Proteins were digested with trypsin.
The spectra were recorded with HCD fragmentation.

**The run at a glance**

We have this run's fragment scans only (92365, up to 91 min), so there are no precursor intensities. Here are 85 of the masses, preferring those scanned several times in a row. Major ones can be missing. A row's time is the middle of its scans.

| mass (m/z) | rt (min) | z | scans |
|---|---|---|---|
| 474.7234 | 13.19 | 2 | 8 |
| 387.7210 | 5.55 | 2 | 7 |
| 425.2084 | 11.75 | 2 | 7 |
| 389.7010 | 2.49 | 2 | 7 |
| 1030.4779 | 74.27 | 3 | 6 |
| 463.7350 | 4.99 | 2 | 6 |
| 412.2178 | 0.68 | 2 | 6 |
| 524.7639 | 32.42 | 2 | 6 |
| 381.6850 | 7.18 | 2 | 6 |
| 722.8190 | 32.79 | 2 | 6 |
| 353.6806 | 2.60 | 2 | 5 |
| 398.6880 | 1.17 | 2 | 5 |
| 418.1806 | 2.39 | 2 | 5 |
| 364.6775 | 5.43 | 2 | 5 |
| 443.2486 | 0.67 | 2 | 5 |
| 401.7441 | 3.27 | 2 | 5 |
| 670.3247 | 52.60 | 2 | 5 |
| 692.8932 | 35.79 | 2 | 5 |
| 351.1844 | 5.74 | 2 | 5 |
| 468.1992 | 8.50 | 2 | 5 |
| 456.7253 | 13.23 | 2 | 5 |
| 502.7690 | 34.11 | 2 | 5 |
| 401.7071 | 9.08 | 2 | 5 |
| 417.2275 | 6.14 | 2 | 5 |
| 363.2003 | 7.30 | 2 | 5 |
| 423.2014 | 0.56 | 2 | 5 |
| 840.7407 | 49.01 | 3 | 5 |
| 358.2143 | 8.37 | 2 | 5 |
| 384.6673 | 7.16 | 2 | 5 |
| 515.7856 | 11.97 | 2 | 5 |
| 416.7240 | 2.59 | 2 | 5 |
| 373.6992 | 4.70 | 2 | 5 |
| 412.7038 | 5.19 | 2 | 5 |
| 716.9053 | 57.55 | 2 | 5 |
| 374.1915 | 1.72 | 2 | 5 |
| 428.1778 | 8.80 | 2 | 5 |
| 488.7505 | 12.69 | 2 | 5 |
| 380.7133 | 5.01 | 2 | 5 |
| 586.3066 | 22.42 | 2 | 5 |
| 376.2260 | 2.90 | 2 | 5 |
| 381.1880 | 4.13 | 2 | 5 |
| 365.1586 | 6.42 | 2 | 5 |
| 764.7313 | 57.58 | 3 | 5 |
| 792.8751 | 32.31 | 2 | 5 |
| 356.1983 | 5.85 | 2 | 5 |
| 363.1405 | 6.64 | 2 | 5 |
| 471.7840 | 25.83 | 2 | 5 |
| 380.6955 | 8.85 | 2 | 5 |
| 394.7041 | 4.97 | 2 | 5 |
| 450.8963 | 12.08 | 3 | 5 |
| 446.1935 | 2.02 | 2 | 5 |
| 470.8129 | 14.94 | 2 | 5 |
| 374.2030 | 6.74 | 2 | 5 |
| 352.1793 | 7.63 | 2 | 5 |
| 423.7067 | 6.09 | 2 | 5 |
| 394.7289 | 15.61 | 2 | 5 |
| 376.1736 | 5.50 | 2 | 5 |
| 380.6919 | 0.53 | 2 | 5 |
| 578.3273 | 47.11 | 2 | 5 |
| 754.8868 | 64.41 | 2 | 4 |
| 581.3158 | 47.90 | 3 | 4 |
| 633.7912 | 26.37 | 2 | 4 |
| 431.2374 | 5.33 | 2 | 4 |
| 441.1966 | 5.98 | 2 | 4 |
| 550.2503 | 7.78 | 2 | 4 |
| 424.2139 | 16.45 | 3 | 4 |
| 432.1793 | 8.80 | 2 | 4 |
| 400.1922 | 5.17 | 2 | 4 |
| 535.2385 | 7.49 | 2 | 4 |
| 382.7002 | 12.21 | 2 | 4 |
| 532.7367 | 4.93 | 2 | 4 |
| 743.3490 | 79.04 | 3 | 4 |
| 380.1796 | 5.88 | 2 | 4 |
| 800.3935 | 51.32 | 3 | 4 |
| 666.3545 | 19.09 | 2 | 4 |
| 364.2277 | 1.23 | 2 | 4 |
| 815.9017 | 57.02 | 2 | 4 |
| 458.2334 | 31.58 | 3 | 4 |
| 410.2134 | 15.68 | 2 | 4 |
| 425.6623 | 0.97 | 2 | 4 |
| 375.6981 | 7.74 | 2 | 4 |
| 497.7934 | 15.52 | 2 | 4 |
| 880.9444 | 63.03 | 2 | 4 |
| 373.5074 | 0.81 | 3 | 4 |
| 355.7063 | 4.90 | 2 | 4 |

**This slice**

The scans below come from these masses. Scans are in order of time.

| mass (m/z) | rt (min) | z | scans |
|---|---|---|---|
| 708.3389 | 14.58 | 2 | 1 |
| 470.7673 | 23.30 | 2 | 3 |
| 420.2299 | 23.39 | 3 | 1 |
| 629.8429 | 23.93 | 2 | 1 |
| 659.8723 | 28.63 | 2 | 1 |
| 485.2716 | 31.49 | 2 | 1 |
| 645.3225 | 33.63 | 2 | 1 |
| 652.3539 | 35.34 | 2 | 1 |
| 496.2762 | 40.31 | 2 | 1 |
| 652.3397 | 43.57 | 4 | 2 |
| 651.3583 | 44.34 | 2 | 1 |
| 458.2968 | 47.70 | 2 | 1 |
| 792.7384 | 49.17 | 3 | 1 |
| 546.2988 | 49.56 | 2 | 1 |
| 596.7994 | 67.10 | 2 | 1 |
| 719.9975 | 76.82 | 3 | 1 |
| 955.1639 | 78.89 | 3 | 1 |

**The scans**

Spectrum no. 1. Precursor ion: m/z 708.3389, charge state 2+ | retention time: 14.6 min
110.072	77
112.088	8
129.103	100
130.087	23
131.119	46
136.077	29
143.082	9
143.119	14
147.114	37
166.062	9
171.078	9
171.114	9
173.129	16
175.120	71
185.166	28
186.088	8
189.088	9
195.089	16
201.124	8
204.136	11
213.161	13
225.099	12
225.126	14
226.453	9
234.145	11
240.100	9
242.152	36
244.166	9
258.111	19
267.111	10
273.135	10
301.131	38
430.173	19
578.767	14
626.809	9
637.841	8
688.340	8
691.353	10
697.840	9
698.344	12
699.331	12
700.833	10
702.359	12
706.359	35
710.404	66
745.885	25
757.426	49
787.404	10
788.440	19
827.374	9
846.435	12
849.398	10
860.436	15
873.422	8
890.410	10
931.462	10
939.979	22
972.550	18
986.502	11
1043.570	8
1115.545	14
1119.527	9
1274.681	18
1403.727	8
Ranking:
1) YHELGQHAFGEK: 99%
Annotated peaks: H immonium at 110.072, y1-18 at 129.103, y1-17 at 130.087, Y immonium at 136.077, y1 at 147.114, a2 at 273.135, b2 at 301.131, b3 at 430.173, y11(2+) at 626.809, y6 at 688.340, p-18(2+) at 699.331, y8 at 873.422, y9 at 986.502, y10 at 1115.545

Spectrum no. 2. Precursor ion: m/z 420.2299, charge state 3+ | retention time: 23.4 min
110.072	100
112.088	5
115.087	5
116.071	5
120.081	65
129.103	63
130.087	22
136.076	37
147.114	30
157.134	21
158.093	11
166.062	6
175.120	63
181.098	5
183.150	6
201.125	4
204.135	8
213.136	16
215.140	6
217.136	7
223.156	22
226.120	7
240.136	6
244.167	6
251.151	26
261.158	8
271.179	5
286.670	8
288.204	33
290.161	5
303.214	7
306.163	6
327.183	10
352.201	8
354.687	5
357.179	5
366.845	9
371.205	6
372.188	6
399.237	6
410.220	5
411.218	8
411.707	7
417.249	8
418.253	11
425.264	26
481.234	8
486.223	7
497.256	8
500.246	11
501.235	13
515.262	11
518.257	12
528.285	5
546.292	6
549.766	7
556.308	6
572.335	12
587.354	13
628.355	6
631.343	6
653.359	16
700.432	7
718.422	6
Ranking:
1) HITYLIEQNK: 99%
Annotated peaks: H immonium at 110.072, y1-18 at 129.103, y1-17 at 130.087, Y immonium at 136.076, y1 at 147.114, a2 at 223.156, b2 at 251.151, y2 at 261.158, b3 at 352.201, y3-18 at 371.205, y3-17 at 372.188, b4-18 at 497.256, y4-18 at 500.246, y4-17 at 501.235, b4 at 515.262, y4 at 518.257, b5 at 628.355, y5 at 631.343

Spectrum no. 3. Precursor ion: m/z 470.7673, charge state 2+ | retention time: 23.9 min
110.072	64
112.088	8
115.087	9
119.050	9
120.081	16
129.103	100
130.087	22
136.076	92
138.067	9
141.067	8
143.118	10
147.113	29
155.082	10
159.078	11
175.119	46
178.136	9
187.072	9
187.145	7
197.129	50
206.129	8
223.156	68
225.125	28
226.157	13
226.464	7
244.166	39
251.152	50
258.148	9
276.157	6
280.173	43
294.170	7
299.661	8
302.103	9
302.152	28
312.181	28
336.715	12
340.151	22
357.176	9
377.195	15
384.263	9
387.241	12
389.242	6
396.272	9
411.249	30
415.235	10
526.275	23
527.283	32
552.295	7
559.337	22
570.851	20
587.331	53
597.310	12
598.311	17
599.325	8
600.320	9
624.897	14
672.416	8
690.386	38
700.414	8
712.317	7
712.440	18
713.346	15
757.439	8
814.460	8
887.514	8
Ranking:
1) HLPGFIEK: 99%
Annotated peaks: H immonium at 110.072, F immonium at 120.081, y1-18 at 129.103, y1-17 at 130.087, y1 at 147.113, a2 at 223.156, b2 at 251.152, y2-18 at 258.148, y2 at 276.157, internal PGF at 302.152, y3 at 389.242, internal LPGF at 415.235, b5 at 552.295, y6 at 690.386

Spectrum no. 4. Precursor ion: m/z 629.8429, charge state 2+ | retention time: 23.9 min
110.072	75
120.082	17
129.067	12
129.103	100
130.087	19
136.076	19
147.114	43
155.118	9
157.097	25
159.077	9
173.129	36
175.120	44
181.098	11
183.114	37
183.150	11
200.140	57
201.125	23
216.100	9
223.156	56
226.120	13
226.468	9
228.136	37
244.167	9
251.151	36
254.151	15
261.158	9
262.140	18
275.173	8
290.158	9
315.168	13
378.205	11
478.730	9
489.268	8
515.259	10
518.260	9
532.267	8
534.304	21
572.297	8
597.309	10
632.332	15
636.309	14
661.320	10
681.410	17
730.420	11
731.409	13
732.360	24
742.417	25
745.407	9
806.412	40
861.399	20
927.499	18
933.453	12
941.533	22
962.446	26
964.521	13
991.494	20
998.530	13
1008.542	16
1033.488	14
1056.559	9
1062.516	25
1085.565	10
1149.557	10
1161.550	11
Same neutral mass as scan 2, in a different charge state. Shared peaks include scan 2's b2, b4, y1, y2 and y4.
Ranking:
1) HITYLIEQNK: 99%
Annotated peaks: H immonium at 110.072, y1-18 at 129.103, y1-17 at 130.087, Y immonium at 136.076, y1 at 147.114, a2 at 223.156, b2 at 251.151, y2 at 261.158, internal ITY at 378.205, b4 at 515.259, y4 at 518.260, b8 at 998.530, y8 at 1008.542

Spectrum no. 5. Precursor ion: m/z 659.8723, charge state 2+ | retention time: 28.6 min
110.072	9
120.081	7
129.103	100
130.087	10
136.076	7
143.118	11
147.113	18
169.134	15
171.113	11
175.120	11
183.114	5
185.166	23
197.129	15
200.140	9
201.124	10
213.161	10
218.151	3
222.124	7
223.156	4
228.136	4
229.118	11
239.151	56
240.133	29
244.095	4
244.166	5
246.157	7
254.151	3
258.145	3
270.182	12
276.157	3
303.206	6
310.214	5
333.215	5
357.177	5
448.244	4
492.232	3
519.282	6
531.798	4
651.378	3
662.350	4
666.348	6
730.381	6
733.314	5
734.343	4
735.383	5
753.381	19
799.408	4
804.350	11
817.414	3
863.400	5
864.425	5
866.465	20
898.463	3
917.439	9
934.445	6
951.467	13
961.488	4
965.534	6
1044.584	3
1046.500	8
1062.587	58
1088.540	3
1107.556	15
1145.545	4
Ranking:
1) QKPVISFADSVK: 99%
Annotated peaks: F immonium at 120.081, y1-18 at 129.103, y1-17 at 130.087, y1 at 147.113, b2-18 at 239.151, b2-17 at 240.133, internal PVI at 310.214, y3 at 333.215, y4 at 448.244, y5 at 519.282, y10(2+) at 531.798, y6 at 666.348, y7 at 753.381, y8 at 866.465, y9 at 965.534, y10-18 at 1044.584, y10 at 1062.587
Likely interfering peptide: AVVELANEEDAR/2 at m/z 658.33, with b2 at 171.113, y1 at 175.120, y2 at 246.157, b3 at 270.182, y6 at 733.314, y7 at 804.350, y8 at 917.439, y10 at 1145.545

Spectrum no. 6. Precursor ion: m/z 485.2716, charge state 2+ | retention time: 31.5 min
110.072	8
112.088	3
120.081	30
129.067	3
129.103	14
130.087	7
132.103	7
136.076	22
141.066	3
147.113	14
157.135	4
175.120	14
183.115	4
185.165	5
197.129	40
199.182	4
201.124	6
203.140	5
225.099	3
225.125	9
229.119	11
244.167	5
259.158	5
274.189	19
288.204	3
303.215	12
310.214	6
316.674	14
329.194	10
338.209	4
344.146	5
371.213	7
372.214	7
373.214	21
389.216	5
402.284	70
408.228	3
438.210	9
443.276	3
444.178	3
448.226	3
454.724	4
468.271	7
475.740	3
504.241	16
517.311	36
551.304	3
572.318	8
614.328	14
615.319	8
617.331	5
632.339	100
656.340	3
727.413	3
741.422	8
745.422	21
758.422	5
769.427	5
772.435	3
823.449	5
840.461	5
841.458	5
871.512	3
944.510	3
Ranking:
1) (-17.03)-QLIDDVRK: 99%
Annotated peaks: R-17 immonium at 112.088, y1-18 at 129.103, y1-17 at 130.087, y1 at 147.113, a2 at 197.129, internal ID-28 at 201.124, b2 at 225.125, internal ID at 229.119, y4(2+) at 259.158, y2 at 303.215, a3 at 310.214, y5(2+) at 316.674, b3 at 338.209, internal IDD at 344.146, y6(2+) at 373.214, y3 at 402.284, y4 at 517.311, y5-18 at 614.328, y5 at 632.339, y6-18 at 727.413, y6 at 745.422

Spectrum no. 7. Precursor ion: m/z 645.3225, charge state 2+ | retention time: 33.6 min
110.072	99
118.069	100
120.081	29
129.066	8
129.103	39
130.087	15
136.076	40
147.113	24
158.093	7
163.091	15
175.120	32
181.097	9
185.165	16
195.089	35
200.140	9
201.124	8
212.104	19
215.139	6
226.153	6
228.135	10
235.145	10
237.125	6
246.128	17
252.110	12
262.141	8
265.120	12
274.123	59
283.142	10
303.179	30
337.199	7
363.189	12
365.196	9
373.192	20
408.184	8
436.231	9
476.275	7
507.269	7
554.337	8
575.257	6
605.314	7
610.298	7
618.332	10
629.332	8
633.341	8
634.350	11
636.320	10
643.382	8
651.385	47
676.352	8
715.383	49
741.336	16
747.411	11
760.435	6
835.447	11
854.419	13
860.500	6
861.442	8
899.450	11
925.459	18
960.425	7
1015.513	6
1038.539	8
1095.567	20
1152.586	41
Ranking:
1) HGGLAIMSFSNR: 99%
Annotated peaks: H immonium at 110.072, F immonium at 120.081, y1-17 at 158.093, y1 at 175.120, b2 at 195.089, internal GGL at 228.135, b3 at 252.110, a4 at 337.199, b4 at 365.196, b5 at 436.231, y5 at 610.298, p-18(2+) at 636.320, y6 at 741.336, y7 at 854.419, y8 at 925.459, y9 at 1038.539, y10 at 1095.567, y11 at 1152.586

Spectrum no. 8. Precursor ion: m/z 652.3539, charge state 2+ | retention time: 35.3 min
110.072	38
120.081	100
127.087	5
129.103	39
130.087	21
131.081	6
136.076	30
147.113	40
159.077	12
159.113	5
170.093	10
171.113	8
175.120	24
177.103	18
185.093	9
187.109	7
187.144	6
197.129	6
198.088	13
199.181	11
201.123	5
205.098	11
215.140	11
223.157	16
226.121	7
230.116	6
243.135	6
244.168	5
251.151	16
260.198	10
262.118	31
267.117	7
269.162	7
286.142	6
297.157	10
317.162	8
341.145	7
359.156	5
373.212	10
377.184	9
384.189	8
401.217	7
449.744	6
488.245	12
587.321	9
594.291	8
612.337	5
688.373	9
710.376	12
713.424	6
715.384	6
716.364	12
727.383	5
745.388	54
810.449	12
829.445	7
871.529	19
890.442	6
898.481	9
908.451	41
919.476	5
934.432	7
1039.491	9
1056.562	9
Ranking:
1) GFNNPTTAQLIK: 90%
Annotated peaks: F immonium at 120.081, y1-18 at 129.103, y1-17 at 130.087, y1 at 147.113, a2 at 177.103, b2 at 205.098, y2 at 260.198, internal PTTAQL at 612.337, y8 at 871.529

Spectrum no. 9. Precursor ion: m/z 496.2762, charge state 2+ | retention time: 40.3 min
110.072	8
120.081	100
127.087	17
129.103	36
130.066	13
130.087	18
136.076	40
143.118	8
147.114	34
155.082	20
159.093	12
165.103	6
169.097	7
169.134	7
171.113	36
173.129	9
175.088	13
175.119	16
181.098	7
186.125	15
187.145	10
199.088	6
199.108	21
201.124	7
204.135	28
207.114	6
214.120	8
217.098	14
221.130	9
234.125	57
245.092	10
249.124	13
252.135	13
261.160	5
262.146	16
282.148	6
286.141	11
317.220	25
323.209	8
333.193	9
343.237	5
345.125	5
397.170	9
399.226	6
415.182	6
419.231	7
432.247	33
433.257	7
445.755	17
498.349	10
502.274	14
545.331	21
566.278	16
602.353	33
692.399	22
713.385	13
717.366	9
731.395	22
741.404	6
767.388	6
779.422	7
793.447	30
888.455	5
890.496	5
Ranking:
1) TPTFLGLDK: 99%
Annotated peaks: F immonium at 120.081, y1-18 at 129.103, y1-17 at 130.087, y1 at 147.114, a2 at 171.113, b2-18 at 181.098, b2 at 199.108, b3-18 at 282.148, internal GLD at 286.141, internal LGLD at 399.226, internal TFLG at 419.231, y4 at 432.247, y8(2+) at 445.755, y5 at 545.331, y6 at 692.399, y7 at 793.447, y8 at 890.496

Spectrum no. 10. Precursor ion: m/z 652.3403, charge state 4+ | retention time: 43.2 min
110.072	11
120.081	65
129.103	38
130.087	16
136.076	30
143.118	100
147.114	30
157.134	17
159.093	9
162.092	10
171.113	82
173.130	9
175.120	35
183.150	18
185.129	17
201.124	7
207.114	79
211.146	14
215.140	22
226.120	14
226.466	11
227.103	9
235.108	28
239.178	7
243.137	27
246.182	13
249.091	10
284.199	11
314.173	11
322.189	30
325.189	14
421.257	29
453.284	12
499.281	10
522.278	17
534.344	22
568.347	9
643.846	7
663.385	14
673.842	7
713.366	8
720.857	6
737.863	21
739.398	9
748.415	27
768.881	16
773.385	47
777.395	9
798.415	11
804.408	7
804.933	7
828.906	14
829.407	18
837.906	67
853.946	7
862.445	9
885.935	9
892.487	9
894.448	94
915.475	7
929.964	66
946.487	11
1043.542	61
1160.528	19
Ranking:
1) FSLN(+0.98)GVDYTLPINKPPNSLHGGHK: 60%
Annotated peaks: H immonium at 110.072, F immonium at 120.081, y1-18 at 129.103, y1-17 at 130.087, Y immonium at 136.076, y1 at 147.114, a2 at 207.114, b2 at 235.108, internal PIN at 325.189, internal PINK at 453.284, y14(3+) at 499.281, y10(2+) at 522.278, y14-18(2+) at 739.398, y14(2+) at 748.415, y9 at 946.487, y10 at 1043.542

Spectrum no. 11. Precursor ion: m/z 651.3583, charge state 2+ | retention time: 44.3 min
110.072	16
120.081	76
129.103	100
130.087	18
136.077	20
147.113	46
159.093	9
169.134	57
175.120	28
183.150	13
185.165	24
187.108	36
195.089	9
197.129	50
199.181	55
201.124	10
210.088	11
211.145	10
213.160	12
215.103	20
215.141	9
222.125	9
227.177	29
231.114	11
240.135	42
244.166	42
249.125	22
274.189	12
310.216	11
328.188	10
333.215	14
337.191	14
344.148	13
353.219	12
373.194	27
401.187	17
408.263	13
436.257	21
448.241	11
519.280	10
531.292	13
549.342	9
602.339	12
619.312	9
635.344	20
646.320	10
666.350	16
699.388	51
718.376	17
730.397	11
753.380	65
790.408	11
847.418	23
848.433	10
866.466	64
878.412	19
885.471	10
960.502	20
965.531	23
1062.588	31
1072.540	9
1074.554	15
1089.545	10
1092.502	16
Compared with scan 5, this peptide measures about 17.03 Da lighter. Shared peaks include that scan's y3, y4, y5, y6, y7, y8, y9 and y10.
Ranking:
1) (-17.03)-QKPVISFADSVK: 99%
Annotated peaks: F immonium at 120.081, y1-18 at 129.103, y1-17 at 130.087, y1 at 147.113, b2-18 at 222.125, b2 at 240.135, internal PVI at 310.216, y3 at 333.215, b3 at 337.191, a4 at 408.263, b4 at 436.257, y4 at 448.241, y5 at 519.280, b5 at 549.342, y6 at 666.350, y7 at 753.380, y8 at 866.466, y9 at 965.531, y10 at 1062.588

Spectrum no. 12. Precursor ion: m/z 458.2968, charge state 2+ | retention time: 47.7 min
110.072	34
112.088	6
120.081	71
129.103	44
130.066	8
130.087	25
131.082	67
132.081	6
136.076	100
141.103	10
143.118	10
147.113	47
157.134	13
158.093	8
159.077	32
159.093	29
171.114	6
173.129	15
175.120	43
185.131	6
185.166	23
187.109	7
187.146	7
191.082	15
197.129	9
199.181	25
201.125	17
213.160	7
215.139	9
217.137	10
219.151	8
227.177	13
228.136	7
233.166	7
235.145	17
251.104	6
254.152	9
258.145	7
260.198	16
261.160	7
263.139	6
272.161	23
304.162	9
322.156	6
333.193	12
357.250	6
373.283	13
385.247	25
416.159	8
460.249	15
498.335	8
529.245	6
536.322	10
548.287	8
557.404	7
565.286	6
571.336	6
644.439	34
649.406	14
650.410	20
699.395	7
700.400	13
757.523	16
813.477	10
Ranking:
1) SALSAILLK: 99%
Annotated peaks: y1-18 at 129.103, y1-17 at 130.087, a2 at 131.082, y1 at 147.113, b2 at 159.077, b3-18 at 254.152, y2 at 260.198, b3 at 272.161, y3 at 373.283, internal LSAI at 385.247, y5 at 557.404, y6 at 644.439, y7 at 757.523

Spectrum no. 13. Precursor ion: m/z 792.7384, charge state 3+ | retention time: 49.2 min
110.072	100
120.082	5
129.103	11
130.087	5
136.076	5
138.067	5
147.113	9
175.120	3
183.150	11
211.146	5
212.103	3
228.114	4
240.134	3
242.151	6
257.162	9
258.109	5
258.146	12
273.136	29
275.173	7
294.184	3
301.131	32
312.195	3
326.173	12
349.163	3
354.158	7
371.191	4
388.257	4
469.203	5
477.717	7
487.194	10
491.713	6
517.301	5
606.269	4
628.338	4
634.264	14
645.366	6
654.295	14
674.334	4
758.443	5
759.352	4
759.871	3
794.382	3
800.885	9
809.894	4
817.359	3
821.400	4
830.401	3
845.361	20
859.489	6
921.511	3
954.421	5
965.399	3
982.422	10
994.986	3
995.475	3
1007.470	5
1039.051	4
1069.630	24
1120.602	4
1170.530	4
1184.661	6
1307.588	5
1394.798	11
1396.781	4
Ranking:
1) HYADFPNHPLDPLTIQEIQK: 99%
Annotated peaks: H immonium at 110.072, F immonium at 120.082, y1-18 at 129.103, y1-17 at 130.087, Y immonium at 136.076, y1 at 147.113, internal PL-28 at 183.150, internal PL at 211.146, internal PN at 212.103, internal IQ at 242.151, y2-18 at 257.162, internal QE at 258.109, y2-17 at 258.146, a2 at 273.136, y2 at 275.173, internal PLT-18 at 294.184, b2 at 301.131, internal PLT at 312.195, internal PLD at 326.173, internal PNH at 349.163, b3-18 at 354.158, internal IQE at 371.191, y3 at 388.257, b4 at 487.194, b8(2+) at 491.713, y4 at 517.301, a5 at 606.269, y5-17 at 628.338, b5 at 634.264, y5 at 645.366, b11(2+) at 654.295, y6 at 758.443, b14-18(2+) at 800.885, b14(2+) at 809.894, b7 at 845.361, y7 at 859.489, a8 at 954.421, b8-17 at 965.399, b8 at 982.422, b17(2+) at 994.986, y9 at 1069.630, y10 at 1184.661, b11 at 1307.588, y12 at 1394.798

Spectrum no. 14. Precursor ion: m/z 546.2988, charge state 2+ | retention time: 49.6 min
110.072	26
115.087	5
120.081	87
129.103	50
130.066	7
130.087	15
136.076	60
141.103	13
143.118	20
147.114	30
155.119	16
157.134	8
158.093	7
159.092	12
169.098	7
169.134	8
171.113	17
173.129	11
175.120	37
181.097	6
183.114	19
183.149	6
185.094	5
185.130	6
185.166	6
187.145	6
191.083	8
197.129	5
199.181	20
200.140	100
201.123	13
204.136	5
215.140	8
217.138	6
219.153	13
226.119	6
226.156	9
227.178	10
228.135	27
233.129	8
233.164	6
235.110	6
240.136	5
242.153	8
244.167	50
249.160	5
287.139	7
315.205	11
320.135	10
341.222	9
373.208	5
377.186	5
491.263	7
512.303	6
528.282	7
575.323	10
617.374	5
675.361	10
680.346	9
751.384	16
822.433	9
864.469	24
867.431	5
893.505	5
Ranking:
1) NILAMSFAPK: 99%
Annotated peaks: F immonium at 120.081, y1-18 at 129.103, y1-17 at 130.087, y1 at 147.114, a2 at 200.140, y2-18 at 226.156, b2 at 228.135, y2 at 244.167, y3 at 315.205, b3 at 341.222, y6 at 680.346, y7 at 751.384, y8 at 864.469

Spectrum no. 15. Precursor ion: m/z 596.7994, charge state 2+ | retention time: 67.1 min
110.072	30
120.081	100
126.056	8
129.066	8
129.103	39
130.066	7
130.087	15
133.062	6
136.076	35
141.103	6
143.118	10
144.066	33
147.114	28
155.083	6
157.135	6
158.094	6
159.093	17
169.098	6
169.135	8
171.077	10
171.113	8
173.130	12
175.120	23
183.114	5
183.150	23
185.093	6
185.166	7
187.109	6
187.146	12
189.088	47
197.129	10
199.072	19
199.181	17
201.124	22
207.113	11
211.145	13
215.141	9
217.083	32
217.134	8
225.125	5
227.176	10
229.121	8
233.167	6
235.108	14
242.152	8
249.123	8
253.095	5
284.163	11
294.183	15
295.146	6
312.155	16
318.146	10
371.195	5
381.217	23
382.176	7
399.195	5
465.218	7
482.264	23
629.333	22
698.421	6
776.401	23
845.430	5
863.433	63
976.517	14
Ranking:
1) DTISFFTSFK: 99%
Annotated peaks: F immonium at 120.081, y1-18 at 129.103, y1-17 at 130.087, y1 at 147.114, internal IS-28 at 173.130, internal IS-18 at 183.114, internal TI-28 at 187.146, a2 at 189.088, internal TI-18 at 197.129, b2-18 at 199.072, internal IS at 201.124, internal SF-28 at 207.113, internal TI at 215.141, b2 at 217.083, internal SF at 235.108, internal FT at 249.123, y2 at 294.183, internal FF at 295.146, b3-18 at 312.155, y3 at 381.217, internal SFF at 382.176, y4 at 482.264, y5 at 629.333, y6 at 776.401, y7-18 at 845.430, y7 at 863.433, y8 at 976.517

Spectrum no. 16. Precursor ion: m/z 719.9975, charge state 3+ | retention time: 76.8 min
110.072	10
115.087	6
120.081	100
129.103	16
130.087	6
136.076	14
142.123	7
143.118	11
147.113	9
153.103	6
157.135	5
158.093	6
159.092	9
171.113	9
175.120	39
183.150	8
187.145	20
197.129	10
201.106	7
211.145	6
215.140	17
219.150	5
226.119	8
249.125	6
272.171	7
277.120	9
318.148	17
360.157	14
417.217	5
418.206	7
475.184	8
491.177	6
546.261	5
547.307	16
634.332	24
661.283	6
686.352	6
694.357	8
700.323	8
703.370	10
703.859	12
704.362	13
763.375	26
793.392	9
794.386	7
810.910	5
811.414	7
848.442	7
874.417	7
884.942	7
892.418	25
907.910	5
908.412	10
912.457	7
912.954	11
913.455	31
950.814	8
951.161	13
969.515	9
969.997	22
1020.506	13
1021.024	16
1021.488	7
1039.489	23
Ranking:
1) GIM(+15.99)VEDPFDVFEESPQFR: 99%
Annotated peaks: F immonium at 120.081, a2 at 143.118, b2-18 at 153.103, y1-17 at 158.093, b2 at 171.113, y1 at 175.120, internal PQ at 226.119, internal FE-28 at 249.125, internal FE at 277.120, b3 at 318.148, internal DPF at 360.157, b4 at 417.217, internal DPFD at 475.184, b5 at 546.261, y4 at 547.307, y5 at 634.332, b6 at 661.283, y6 at 763.375, y7-18 at 874.417, y7 at 892.418, y8-18 at 1021.488, y8 at 1039.489

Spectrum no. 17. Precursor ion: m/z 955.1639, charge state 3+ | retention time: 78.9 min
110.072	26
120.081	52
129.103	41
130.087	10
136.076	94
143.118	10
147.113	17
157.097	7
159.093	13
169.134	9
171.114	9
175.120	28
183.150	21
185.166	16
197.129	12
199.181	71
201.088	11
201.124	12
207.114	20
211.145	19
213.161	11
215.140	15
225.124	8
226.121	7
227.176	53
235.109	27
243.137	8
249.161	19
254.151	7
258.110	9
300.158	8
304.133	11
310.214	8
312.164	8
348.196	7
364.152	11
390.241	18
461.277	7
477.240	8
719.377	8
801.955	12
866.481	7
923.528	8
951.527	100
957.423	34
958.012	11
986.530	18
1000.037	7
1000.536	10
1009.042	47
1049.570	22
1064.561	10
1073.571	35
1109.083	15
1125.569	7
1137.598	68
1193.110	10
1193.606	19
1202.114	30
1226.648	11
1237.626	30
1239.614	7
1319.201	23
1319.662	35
Ranking:
1) LIYAEGAEN(+0.98)GLEFTIVRPFNWIGPR: 99%
Annotated peaks: F immonium at 120.081, Y immonium at 136.076, internal GL-28 at 143.118, W immonium at 159.093, internal GL at 171.114, y1 at 175.120, internal IV-28 at 185.166, internal TI-18 at 197.129, a2 at 199.181, internal AE at 201.088, internal YA-28 at 207.114, internal IV at 213.161, internal TI at 215.140, internal LE-18 at 225.124, b2 at 227.176, internal YA at 235.109, internal LE at 243.137, internal AEG at 258.110, internal GLE at 300.158, internal IYA at 348.196, internal YAE at 364.152, b3 at 390.241, b4 at 461.277, internal IYAE at 477.240, y13(2+) at 801.955, y14(2+) at 866.481, y16(2+) at 951.527, y8 at 986.530, y17-18(2+) at 1000.037, y17-17(2+) at 1000.536, y17(2+) at 1009.042, y18-18(2+) at 1064.561, y18(2+) at 1073.571, y19(2+) at 1109.083, y20(2+) at 1137.598, y21-18(2+) at 1193.110, y21-17(2+) at 1193.606, y21(2+) at 1202.114, y22(2+) at 1237.626

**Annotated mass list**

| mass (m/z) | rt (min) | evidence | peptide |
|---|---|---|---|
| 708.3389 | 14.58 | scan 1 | YHELGQHAFGEK |
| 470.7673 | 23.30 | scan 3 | HLPGFIEK |
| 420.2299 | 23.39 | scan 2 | HITYLIEQNK |
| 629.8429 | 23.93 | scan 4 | HITYLIEQNK |
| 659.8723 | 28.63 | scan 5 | QKPVISFADSVK |
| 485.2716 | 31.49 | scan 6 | (-17.03)-QLIDDVRK |
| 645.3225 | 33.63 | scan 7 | HGGLAIMSFSNR |
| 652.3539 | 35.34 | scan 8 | GFNNPTTAQLIK |
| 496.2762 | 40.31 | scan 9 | TPTFLGLDK |
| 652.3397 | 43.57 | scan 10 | FSLN(+0.98)GVDYTLPINKPPNSLHGGHK (uncertain) |
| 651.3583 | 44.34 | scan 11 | (-17.03)-QKPVISFADSVK |
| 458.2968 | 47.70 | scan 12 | SALSAILLK |
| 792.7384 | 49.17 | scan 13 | HYADFPNHPLDPLTIQEIQK |
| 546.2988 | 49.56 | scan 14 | NILAMSFAPK |
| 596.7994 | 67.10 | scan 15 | DTISFFTSFK |
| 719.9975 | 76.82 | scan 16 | GIM(+15.99)VEDPFDVFEESPQFR |
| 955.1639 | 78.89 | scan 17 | LIYAEGAEN(+0.98)GLEFTIVRPFNWIGPR |